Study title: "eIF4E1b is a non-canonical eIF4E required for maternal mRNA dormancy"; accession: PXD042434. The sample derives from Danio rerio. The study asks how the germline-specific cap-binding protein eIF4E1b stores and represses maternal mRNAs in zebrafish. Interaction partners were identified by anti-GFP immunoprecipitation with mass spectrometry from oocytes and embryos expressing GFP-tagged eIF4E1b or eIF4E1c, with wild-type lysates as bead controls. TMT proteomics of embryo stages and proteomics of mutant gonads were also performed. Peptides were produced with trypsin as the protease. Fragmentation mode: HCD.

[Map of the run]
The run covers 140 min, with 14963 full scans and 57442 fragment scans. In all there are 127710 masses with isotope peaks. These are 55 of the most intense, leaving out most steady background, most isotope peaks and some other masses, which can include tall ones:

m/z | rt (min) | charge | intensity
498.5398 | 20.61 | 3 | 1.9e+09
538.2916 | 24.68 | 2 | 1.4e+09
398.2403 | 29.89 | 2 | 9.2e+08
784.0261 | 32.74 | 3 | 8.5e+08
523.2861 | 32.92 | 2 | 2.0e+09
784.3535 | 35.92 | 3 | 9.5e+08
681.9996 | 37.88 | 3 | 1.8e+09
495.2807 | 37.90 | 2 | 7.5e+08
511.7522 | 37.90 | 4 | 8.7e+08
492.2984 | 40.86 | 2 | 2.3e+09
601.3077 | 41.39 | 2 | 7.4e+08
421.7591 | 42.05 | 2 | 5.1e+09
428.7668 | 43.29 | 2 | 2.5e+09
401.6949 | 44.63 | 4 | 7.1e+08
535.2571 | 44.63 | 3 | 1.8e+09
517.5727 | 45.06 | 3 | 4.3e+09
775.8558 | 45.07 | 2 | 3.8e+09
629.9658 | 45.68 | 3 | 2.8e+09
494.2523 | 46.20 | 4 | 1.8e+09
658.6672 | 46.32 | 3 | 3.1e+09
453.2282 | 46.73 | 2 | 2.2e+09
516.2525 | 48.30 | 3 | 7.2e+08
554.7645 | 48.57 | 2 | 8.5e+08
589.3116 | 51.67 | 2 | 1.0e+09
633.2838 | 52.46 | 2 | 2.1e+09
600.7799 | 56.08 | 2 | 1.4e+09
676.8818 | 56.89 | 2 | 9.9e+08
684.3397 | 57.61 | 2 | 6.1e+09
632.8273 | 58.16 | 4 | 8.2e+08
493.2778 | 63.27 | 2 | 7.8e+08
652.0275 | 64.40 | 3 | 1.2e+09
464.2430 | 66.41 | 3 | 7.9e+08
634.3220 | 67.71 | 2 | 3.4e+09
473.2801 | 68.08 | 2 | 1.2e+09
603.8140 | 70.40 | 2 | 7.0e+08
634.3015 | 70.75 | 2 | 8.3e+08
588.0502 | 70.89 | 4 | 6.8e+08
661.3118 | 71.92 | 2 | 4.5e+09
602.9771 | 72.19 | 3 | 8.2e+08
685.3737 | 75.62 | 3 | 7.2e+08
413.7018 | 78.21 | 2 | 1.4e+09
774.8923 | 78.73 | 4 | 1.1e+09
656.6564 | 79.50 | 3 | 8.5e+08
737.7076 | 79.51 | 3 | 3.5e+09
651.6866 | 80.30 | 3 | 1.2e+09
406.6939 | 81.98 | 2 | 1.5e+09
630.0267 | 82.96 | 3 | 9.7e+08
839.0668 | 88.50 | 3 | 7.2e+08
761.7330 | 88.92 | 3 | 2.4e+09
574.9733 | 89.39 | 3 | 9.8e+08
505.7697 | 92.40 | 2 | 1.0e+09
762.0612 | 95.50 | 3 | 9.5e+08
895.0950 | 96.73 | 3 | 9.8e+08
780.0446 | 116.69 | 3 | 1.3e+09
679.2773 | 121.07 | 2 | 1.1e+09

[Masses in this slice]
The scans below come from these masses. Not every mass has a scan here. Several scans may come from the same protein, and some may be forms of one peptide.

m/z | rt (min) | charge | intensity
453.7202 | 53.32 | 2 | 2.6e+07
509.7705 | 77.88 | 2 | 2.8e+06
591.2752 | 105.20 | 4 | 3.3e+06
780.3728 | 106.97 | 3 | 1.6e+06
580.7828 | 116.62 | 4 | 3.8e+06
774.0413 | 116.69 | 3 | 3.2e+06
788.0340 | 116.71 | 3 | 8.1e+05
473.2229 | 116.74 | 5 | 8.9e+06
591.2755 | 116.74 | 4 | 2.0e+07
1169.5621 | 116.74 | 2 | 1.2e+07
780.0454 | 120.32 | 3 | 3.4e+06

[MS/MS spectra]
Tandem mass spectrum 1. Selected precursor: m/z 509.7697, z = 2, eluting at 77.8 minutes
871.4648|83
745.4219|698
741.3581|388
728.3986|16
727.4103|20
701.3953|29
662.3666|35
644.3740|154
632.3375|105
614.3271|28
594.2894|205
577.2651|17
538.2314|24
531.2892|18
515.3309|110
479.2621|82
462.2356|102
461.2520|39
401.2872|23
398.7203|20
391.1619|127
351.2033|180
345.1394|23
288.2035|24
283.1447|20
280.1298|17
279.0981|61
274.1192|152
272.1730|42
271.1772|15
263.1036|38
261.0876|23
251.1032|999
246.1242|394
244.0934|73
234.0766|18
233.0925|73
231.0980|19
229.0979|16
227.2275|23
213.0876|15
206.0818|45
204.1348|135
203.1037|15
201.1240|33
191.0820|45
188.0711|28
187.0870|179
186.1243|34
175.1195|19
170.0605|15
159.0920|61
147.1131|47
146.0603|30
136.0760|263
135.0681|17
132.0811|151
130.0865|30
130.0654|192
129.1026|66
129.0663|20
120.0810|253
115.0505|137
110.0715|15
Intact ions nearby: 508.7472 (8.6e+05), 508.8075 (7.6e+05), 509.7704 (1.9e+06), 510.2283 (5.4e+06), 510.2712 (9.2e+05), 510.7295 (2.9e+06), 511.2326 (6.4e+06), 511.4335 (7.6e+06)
Hits:
#1 SWTENLRL [99%]
Fragment assignments:
- 159.09: Imm-W
- 246.12: a2
- 271.18: y2-NH3
- 274.12: b2
- 288.20: y2
- 345.14: TEN internal
- 401.29: y3
- 515.33: y4
- 644.37: y5
- 727.41: y6-H2O
- 728.40: y6-NH3
- 745.42: y6

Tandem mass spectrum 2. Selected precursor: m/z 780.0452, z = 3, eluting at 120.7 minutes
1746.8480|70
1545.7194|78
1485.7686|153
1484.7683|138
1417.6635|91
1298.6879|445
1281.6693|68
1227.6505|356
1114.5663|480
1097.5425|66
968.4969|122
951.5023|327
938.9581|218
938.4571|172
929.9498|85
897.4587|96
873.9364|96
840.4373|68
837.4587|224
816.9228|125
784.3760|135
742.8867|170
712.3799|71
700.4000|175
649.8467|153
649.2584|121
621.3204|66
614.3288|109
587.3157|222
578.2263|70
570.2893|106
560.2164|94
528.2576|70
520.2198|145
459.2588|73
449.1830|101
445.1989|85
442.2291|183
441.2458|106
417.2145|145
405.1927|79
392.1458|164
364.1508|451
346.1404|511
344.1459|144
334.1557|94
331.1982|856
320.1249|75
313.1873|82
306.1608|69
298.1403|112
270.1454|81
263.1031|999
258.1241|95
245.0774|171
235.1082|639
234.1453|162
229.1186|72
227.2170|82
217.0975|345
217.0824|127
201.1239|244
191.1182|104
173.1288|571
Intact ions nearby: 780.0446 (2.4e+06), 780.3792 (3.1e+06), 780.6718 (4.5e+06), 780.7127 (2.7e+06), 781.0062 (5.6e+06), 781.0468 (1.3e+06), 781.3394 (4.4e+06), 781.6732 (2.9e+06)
Hits:
#1 FDTVEDFWALYNHIQQPSK [99%]
Fragment assignments:
- 173.13: TV-CO internal
- 201.12: TV internal
- 217.08: DT internal
- 229.12: VE internal
- 234.15: y2
- 235.11: a2
- 245.08: ED internal
- 258.12: WA internal
- 263.10: b2
- 306.16: FW-CO internal
- 313.19: y3-H2O
- 331.20: y3
- 334.16: FW internal
- 344.15: VED internal
- 346.14: b3-H2O
- 364.15: b3
- 392.15: EDF internal
- 405.19: FWA internal
- 441.25: y4-H2O
- 442.23: y4-NH3
- 449.18: DFW internal
- 459.26: y4
- 520.22: DFWA internal
- 528.26: LYNH internal
- 570.29: y5-NH3
- 578.23: EDFW internal
- 587.32: y5
- 614.33: y10 2+
- 649.85: y11 2+
- 700.40: y6
- 742.89: y12 2+
- 837.46: y7
- 873.94: y14 2+
- 929.95: y15-NH3 2+
- 938.46: y15 2+
- 938.96: y15 2+ isotope
- 951.50: y8
- 1097.54: y9-NH3
- 1114.57: y9
- 1227.65: y10
- 1281.67: y11-NH3
- 1298.69: y11
- 1484.77: y12
- 1485.77: y12 isotope
- 1746.85: y14

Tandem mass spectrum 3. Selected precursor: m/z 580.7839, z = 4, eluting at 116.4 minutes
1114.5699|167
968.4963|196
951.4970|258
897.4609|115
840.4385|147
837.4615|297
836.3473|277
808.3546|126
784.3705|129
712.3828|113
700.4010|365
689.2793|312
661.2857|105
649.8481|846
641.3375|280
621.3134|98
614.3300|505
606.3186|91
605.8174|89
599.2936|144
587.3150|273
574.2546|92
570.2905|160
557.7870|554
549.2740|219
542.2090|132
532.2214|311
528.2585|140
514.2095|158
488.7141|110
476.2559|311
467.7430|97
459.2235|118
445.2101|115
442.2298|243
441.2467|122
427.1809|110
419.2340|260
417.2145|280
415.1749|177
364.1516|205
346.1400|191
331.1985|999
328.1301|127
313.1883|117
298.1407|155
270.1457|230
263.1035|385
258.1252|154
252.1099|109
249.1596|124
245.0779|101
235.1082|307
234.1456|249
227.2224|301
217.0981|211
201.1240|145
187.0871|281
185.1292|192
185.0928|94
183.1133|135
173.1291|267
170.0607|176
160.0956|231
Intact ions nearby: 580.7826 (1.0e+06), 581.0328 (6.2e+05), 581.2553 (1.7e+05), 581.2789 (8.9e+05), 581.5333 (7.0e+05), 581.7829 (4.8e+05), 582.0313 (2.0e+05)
Hits:
#1 FDT(-18.01)VEDFWALYNHIQQPSK [45%]
#2 FDTVE(-18.01)DFWALYNHIQQPSK [30%]
#3 FDTVED(-18.01)FWALYNHIQQPSK [15%]
Localization is not certain.
Fragment assignments, taking the likeliest candidate:
- 183.11: T(-18.01)V internal
- 185.09: PS internal
- 185.13: AL internal
- 234.15: y2
- 235.11: a2
- 245.08: ED internal
- 252.11: NH internal
- 258.13: WA internal
- 263.10: b2
- 298.14: DT(-18.01)V internal
- 313.19: y3-H2O
- 328.13: b3-H2O
- 331.20: y3
- 346.14: b3
- 415.17: YNH internal
- 417.21: a4
- 419.23: y7 2+
- 427.18: DT(-18.01)VE internal
- 441.25: y4-H2O
- 442.23: y4-NH3
- 445.21: b4
- 467.74: y8-NH3 2+
- 476.26: y8 2+
- 528.26: LYNH internal
- 549.27: y9-NH3 2+
- 557.79: y9 2+
- 570.29: y5-NH3
- 574.25: b5
- 587.32: y5
- 605.82: y10-NH3 2+
- 606.32: y10-NH3 2+ isotope
- 614.33: y10 2+
- 641.34: y11-NH3 2+
- 649.85: y11 2+
- 661.29: a6
- 689.28: b6
- 700.40: y6
- 808.35: a7
- 836.35: b7
- 837.46: y7
- 951.50: y8
- 1114.57: y9

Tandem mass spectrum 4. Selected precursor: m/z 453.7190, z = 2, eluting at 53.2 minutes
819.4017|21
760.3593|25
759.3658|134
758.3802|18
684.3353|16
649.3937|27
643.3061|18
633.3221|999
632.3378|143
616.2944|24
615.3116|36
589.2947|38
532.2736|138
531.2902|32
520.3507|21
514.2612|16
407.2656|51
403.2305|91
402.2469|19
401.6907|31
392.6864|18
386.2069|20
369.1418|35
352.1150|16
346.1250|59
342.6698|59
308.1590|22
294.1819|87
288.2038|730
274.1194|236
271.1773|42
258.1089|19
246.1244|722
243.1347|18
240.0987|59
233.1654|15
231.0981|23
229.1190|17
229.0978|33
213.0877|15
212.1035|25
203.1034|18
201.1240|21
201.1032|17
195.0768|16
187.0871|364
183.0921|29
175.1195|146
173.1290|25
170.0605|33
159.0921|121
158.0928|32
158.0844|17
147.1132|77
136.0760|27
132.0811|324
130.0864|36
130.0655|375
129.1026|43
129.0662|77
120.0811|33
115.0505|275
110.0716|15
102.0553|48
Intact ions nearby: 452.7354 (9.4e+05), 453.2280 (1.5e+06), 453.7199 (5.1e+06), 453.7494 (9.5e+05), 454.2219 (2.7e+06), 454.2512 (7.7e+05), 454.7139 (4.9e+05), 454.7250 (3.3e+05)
Compared with scan 1, the neutral mass is about 112.10 Da lighter. The peaks in common include that scan's b2. Moved by the same mass: that scan's y4 to 403.23 (y3 here), y5 to 532.27 (y4 here), y6 to 633.32 (y5 here).
Hits:
#1 SWTEN(+0.98)LR [99%]
Fragment assignments:
- 102.06: Imm-E
- 158.09: y1-NH3
- 159.09: Imm-W
- 175.12: y1
- 201.12: N(+0.98)L-CO internal
- 203.10: TE-CO internal
- 213.09: TE-H2O internal
- 229.12: N(+0.98)L internal
- 231.10: TE internal
- 246.12: a2
- 271.18: y2-NH3
- 274.12: b2
- 288.20: y2
- 308.16: y5-H2O 2+
- 346.13: TEN(+0.98) internal
- 386.21: y3-NH3
- 401.69: y6-NH3 2+
- 403.23: y3
- 514.26: y4-H2O
- 532.27: y4
- 615.31: y5-H2O
- 616.29: y5-NH3
- 633.32: y5
- 819.40: y6

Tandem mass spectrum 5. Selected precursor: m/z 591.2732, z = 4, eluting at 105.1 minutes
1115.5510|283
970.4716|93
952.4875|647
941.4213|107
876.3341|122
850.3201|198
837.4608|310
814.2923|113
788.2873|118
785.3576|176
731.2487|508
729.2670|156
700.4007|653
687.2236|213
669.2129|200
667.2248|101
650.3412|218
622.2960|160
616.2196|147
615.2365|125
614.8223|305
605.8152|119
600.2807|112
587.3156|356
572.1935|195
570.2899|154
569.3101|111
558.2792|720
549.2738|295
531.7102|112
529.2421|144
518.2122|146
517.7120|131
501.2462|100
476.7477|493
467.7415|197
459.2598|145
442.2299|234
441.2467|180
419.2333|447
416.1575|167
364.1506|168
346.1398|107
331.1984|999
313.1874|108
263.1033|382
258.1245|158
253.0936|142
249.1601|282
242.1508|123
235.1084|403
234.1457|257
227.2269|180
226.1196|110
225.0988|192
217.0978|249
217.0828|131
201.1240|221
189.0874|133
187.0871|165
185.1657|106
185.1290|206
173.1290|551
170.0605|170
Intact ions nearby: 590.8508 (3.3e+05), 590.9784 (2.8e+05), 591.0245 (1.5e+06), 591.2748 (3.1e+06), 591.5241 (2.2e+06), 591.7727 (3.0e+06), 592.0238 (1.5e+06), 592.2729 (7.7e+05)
Compared with scan 2, this peptide measures about 23.95 Da heavier. Shared peaks include that scan's b2, b3, y2, y3, y4, y5, y6 and y7.
Hits:
#1 FDTVEDFWALYNHIQQPSK with an aluminium ion in place of three protons (+23.958 Da) (unlocalised) [90%]
Fragment assignments:
- 173.13: TV-CO internal
- 185.13: AL internal
- 189.09: DT-CO internal
- 201.12: TV internal
- 217.08: DT internal
- 226.12: QP internal
- 234.15: y2
- 235.11: a2
- 242.15: IQ internal
- 258.12: WA internal
- 263.10: b2
- 313.19: y3-H2O
- 331.20: y3
- 346.14: b3-H2O
- 364.15: b3
- 419.23: y7 2+
- 441.25: y4-H2O
- 442.23: y4-NH3
- 459.26: y4
- 467.74: y8-NH3 2+
- 549.27: y9-NH3 2+
- 569.31: y5-H2O
- 570.29: y5-NH3
- 587.32: y5
- 605.82: y10-NH3 2+
- 700.40: y6
- 731.25: b6
- 837.46: y7

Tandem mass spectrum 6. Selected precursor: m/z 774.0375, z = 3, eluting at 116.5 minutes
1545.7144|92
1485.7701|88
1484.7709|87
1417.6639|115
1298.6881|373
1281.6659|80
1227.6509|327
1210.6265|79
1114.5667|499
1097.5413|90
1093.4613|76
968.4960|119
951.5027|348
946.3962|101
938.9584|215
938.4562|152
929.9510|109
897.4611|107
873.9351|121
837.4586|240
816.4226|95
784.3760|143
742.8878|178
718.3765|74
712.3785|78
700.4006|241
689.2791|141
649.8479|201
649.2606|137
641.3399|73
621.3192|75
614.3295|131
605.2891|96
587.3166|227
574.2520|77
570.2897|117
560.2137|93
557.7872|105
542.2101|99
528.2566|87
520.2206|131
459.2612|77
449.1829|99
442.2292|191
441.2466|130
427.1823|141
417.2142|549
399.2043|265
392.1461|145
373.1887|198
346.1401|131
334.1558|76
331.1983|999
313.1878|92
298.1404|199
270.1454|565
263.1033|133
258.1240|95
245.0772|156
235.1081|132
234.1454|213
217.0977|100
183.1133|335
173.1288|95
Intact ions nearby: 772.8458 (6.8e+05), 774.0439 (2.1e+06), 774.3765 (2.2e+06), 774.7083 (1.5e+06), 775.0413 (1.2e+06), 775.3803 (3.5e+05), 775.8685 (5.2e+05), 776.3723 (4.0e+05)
Against scan 2, the neutral mass is about 18.02 Da lighter. Recurring here: scan 2's y10, y10 2+, y11, y11 2+, y12, y12 2+, y14 2+ and y15 2+.
Hits:
#1 FDT(-18.01)VEDFWALYNHIQQPSK [85%]
Fragment assignments:
- 183.11: T(-18.01)V internal
- 234.15: y2
- 235.11: a2
- 245.08: ED internal
- 258.12: WA internal
- 263.10: b2
- 298.14: DT(-18.01)V internal
- 313.19: y3-H2O
- 331.20: y3
- 334.16: FW internal
- 346.14: b3
- 392.15: EDF internal
- 427.18: DT(-18.01)VE internal
- 441.25: y4-H2O
- 442.23: y4-NH3
- 449.18: DFW internal
- 459.26: y4
- 520.22: DFWA internal
- 528.26: LYNH internal
- 557.79: y9 2+
- 570.29: y5-NH3
- 574.25: b5
- 587.32: y5
- 614.33: y10 2+
- 641.34: y11-NH3 2+
- 649.85: y11 2+
- 689.28: b6
- 700.40: y6
- 742.89: y12 2+
- 816.42: y13 2+
- 837.46: y7
- 873.94: y14 2+
- 929.95: y15-NH3 2+
- 938.46: y15 2+
- 938.96: y15 2+ isotope
- 951.50: y8
- 1093.46: b9
- 1097.54: y9-NH3
- 1114.57: y9
- 1210.63: y10-NH3
- 1227.65: y10
- 1281.67: y11-NH3
- 1298.69: y11
- 1484.77: y12
- 1485.77: y12 isotope

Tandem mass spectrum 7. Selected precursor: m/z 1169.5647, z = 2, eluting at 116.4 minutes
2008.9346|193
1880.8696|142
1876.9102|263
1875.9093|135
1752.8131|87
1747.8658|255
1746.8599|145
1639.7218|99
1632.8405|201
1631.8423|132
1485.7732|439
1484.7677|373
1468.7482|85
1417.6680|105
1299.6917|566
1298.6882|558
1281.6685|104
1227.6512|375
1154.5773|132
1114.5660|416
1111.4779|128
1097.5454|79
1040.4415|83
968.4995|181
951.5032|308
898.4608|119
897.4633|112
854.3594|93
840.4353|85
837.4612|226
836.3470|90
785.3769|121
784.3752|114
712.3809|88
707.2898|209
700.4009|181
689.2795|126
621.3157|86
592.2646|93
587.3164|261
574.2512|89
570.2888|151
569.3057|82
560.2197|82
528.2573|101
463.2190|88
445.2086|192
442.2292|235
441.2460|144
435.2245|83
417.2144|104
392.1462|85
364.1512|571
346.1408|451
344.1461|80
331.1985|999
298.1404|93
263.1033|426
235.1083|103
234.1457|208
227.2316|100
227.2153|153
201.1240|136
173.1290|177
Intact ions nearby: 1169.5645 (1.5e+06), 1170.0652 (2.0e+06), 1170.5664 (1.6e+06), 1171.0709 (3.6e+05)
The same neutral mass as scan 2, in a different charge state, but 4 min earlier. The peaks in common include that scan's y6, y7, y8, y9, y10, y11, y12 and y14.
Hits:
#1 FDTVEDFWALYNHIQQPSK [99%]
Fragment assignments:
- 173.13: TV-CO internal
- 201.12: TV internal
- 234.15: y2
- 235.11: a2
- 263.10: b2
- 331.20: y3
- 344.15: VED internal
- 346.14: b3-H2O
- 364.15: b3
- 392.15: EDF internal
- 435.22: a4
- 441.25: y4-H2O
- 442.23: y4-NH3
- 445.21: b4-H2O
- 463.22: b4
- 528.26: LYNH internal
- 569.31: y5-H2O
- 570.29: y5-NH3
- 574.25: b5-H2O
- 587.32: y5
- 592.26: b5
- 689.28: b6-H2O
- 700.40: y6
- 707.29: b6
- 836.35: b7-H2O
- 837.46: y7
- 854.36: b7
- 951.50: y8
- 1040.44: b8
- 1097.55: y9-NH3
- 1111.48: b9
- 1114.57: y9
- 1227.65: y10
- 1281.67: y11-NH3
- 1298.69: y11
- 1299.69: y11 isotope
- 1484.77: y12
- 1485.77: y12 isotope
- 1631.84: y13
- 1632.84: y13 isotope
- 1746.86: y14
- 1747.87: y14 isotope
- 1875.91: y15
- 1876.91: y15 isotope

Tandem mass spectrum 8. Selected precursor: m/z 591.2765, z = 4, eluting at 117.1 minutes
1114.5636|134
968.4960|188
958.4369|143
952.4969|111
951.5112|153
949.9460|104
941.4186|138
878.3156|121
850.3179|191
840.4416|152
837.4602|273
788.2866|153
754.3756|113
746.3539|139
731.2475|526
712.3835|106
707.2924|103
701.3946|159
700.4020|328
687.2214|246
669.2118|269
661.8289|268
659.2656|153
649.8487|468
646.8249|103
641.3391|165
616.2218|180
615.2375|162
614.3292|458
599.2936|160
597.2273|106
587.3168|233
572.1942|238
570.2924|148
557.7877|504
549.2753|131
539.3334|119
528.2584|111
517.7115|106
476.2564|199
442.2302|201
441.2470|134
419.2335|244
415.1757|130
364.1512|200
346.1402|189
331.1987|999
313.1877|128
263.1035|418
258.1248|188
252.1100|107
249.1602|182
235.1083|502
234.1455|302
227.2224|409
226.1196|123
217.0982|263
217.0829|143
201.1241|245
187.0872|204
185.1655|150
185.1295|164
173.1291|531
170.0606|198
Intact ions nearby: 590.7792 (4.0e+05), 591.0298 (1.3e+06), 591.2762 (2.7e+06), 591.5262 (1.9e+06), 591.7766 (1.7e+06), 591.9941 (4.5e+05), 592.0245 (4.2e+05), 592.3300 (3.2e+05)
Same precursor as scan 5, but 12 min later. A modification may sit on another residue here, which would move the fragments between the two sites. The peaks in common include scan 5's b3, b6, y2, y3, y5, y6, y7 and y7 2+.
Hits:
#1 FDTVEDFWALYNHIQQPSK + an aluminium ion in place of three protons (+23.958 Da) (site open) [90%]
Fragment assignments:
- 173.13: TV-CO internal
- 185.13: AL internal
- 201.12: TV internal
- 217.08: DT internal
- 226.12: QP internal
- 234.15: y2
- 235.11: a2
- 252.11: NH internal
- 258.12: WA internal
- 263.10: b2
- 313.19: y3-H2O
- 331.20: y3
- 346.14: b3-H2O
- 364.15: b3
- 415.18: YNH internal
- 419.23: y7 2+
- 441.25: y4-H2O
- 442.23: y4-NH3
- 476.26: y8 2+
- 528.26: LYNH internal
- 549.28: y9-NH3 2+
- 557.79: y9 2+
- 570.29: y5-NH3
- 587.32: y5
- 614.33: y10 2+
- 616.22: b5
- 641.34: y11-NH3 2+
- 649.85: y11 2+
- 700.40: y6
- 731.25: b6
- 837.46: y7
- 850.32: a7
- 878.32: b7
- 951.51: y8
- 1114.56: y9

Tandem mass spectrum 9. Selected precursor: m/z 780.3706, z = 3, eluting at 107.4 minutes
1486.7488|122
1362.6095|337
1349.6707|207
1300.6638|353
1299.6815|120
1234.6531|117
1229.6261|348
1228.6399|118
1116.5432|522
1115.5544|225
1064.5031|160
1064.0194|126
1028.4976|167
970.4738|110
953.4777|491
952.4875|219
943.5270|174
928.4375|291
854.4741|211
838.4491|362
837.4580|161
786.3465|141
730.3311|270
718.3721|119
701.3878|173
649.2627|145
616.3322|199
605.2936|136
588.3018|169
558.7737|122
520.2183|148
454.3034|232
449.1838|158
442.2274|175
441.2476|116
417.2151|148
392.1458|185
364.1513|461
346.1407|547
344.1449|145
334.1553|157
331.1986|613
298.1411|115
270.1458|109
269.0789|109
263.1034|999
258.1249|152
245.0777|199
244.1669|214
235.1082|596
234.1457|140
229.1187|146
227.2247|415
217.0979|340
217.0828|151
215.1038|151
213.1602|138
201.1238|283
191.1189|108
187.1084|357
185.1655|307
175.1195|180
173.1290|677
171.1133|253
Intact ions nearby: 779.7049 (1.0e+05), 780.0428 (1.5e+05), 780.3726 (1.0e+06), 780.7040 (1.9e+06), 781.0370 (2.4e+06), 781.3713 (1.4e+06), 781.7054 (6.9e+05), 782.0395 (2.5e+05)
Against scan 7, this peptide measures about 0.98 Da heavier. Shared peaks include scan 7's b2, b3, y2 and y3. Shifted by that mass: scan 7's y5 to 588.30, y6 to 701.39, y7 to 838.45, y8 to 952.49, y9 to 1115.55.
Hits:
#1 FDTVEDFWALYNHIQ(+0.98)QPSK [90%]
#2 FDTVEDFWALYNHIQQ(+0.98)PSK [5%]
Localization is not certain.
Fragment assignments, taking the likeliest candidate:
- 234.15: y2
- 235.11: a2
- 263.10: b2
- 331.20: y3
- 344.14: VED internal
- 346.14: b3-H2O
- 364.15: b3
- 392.15: EDF internal
- 441.25: y4-H2O
- 442.23: y4-NH3
- 449.18: DFW internal
- 520.22: DFWA internal
- 588.30: y5
- 701.39: y6
- 838.45: y7
- 952.49: y8
- 1115.55: y9
- 1228.64: y10
- 1299.68: y11

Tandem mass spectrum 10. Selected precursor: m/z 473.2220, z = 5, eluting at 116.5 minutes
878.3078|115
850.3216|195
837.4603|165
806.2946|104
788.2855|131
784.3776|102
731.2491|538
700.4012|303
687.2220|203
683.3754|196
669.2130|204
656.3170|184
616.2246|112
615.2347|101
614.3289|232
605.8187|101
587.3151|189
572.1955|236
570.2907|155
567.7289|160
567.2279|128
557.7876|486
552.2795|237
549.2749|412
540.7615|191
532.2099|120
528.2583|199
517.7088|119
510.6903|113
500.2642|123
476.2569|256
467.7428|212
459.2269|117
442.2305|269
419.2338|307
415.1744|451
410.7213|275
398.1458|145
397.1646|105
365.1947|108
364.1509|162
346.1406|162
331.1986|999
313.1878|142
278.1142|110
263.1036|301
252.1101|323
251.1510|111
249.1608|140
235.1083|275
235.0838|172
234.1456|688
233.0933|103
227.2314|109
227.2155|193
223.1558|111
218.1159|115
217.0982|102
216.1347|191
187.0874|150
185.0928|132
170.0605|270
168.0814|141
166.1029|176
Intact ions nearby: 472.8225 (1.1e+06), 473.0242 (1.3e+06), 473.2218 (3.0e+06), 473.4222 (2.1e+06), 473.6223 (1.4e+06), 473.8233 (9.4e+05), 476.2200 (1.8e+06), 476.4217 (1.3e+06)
The same neutral mass as scan 8, at another charge. Recurring here: that scan's y3, y5, y6, y7, y7 2+, y8 2+, y9 2+ and y10 2+.
Hits:
#1 FDTVEDFWALYNHIQQPSK and an aluminium ion in place of three protons (+23.958 Da), position not fixed by the fragments [90%]
Fragment assignments:
- 166.10: y3 2+
- 185.09: PS internal
- 216.13: y2-H2O
- 223.16: HI-CO internal
- 234.15: y2
- 235.11: a2
- 251.15: HI internal
- 252.11: NH internal
- 263.10: b2
- 278.11: YN internal
- 313.19: y3-H2O
- 331.20: y3
- 346.14: b3-H2O
- 364.15: b3
- 365.19: NHI internal
- 410.72: y7-NH3 2+
- 415.17: YNH internal
- 419.23: y7 2+
- 442.23: y4-NH3
- 467.74: y8-NH3 2+
- 476.26: y8 2+
- 528.26: LYNH internal
- 549.27: y9-NH3 2+
- 557.79: y9 2+
- 570.29: y5-NH3
- 587.32: y5
- 605.82: y10-NH3 2+
- 614.33: y10 2+
- 616.22: b5
- 683.38: y6-NH3
- 700.40: y6
- 731.25: b6
- 837.46: y7

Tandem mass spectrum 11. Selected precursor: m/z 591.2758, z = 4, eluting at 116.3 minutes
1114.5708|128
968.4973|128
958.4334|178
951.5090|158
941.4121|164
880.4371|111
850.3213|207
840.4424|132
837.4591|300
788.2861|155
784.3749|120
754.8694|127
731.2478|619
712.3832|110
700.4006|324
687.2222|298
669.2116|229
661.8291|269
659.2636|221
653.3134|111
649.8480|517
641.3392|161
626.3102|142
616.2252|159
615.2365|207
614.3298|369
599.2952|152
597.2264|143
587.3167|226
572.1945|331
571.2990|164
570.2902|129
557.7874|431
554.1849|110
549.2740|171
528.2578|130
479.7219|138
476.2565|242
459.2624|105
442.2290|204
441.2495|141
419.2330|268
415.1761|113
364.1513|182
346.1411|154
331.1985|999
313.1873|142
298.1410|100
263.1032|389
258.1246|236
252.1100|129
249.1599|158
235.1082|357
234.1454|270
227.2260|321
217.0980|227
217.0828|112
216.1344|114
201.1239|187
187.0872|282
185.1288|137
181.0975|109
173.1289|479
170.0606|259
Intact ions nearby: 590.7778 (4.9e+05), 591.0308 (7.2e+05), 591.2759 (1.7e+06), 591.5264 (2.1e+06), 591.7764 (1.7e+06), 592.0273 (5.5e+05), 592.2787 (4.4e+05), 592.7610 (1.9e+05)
The same neutral mass as scan 10, in a different charge state and at about the same time. Recurring here: that scan's y3, y5, y6, y7, y7 2+, y8 2+, y9 2+ and y10 2+.
Hits:
#1 FDTVEDFWALYNHIQQPSK with an aluminium ion in place of three protons (+23.958 Da) (unlocalised) [90%]
Fragment assignments:
- 173.13: TV-CO internal
- 185.13: AL internal
- 201.12: TV internal
- 216.13: y2-H2O
- 217.08: DT internal
- 234.15: y2
- 235.11: a2
- 252.11: NH internal
- 258.12: WA internal
- 263.10: b2
- 313.19: y3-H2O
- 331.20: y3
- 346.14: b3-H2O
- 364.15: b3
- 415.18: YNH internal
- 419.23: y7 2+
- 441.25: y4-H2O
- 442.23: y4-NH3
- 459.26: y4
- 476.26: y8 2+
- 528.26: LYNH internal
- 549.27: y9-NH3 2+
- 557.79: y9 2+
- 570.29: y5-NH3
- 587.32: y5
- 614.33: y10 2+
- 616.23: b5
- 641.34: y11-NH3 2+
- 649.85: y11 2+
- 700.40: y6
- 731.25: b6
- 837.46: y7
- 951.51: y8
- 1114.57: y9

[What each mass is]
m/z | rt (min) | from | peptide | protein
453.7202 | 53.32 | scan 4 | SWTEN(+0.98)LR | eif4e1c
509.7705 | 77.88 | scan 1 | SWTENLRL | eif4e1c
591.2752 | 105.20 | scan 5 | FDTVEDFWALYNHIQQPSK + an aluminium ion in place of three protons (+23.958 Da) (site open) | eif4e1c
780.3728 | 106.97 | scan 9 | FDTVEDFWALYNHIQ(+0.98)QPSK (site uncertain) | eif4e1c
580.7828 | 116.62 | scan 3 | FDT(-18.01)VEDFWALYNHIQQPSK (site uncertain) | eif4e1c
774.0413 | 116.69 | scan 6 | FDT(-18.01)VEDFWALYNHIQQPSK | eif4e1c
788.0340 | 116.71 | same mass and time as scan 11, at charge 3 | FDTVEDFWALYNHIQQPSK + an aluminium ion in place of three protons (+23.958 Da) (site open) | eif4e1c
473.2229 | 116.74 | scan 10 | FDTVEDFWALYNHIQQPSK plus an aluminium ion in place of three protons (+23.958 Da), site not determined | eif4e1c
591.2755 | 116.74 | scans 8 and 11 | FDTVEDFWALYNHIQQPSK plus an aluminium ion in place of three protons (+23.958 Da), site not determined | eif4e1c
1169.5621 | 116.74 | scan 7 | FDTVEDFWALYNHIQQPSK | eif4e1c
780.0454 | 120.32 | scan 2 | FDTVEDFWALYNHIQQPSK | eif4e1c

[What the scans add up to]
- Scans 1, 2, 3, 4, 5, 6, 7, 8, 9, 10 and 11: 3 peptides of Eukaryotic translation initiation factor 4E family member 1c isoform X1 (eif4e1c, A0AC58H109). These scans cover residues 68-75 and 79-97 of its 264 residues.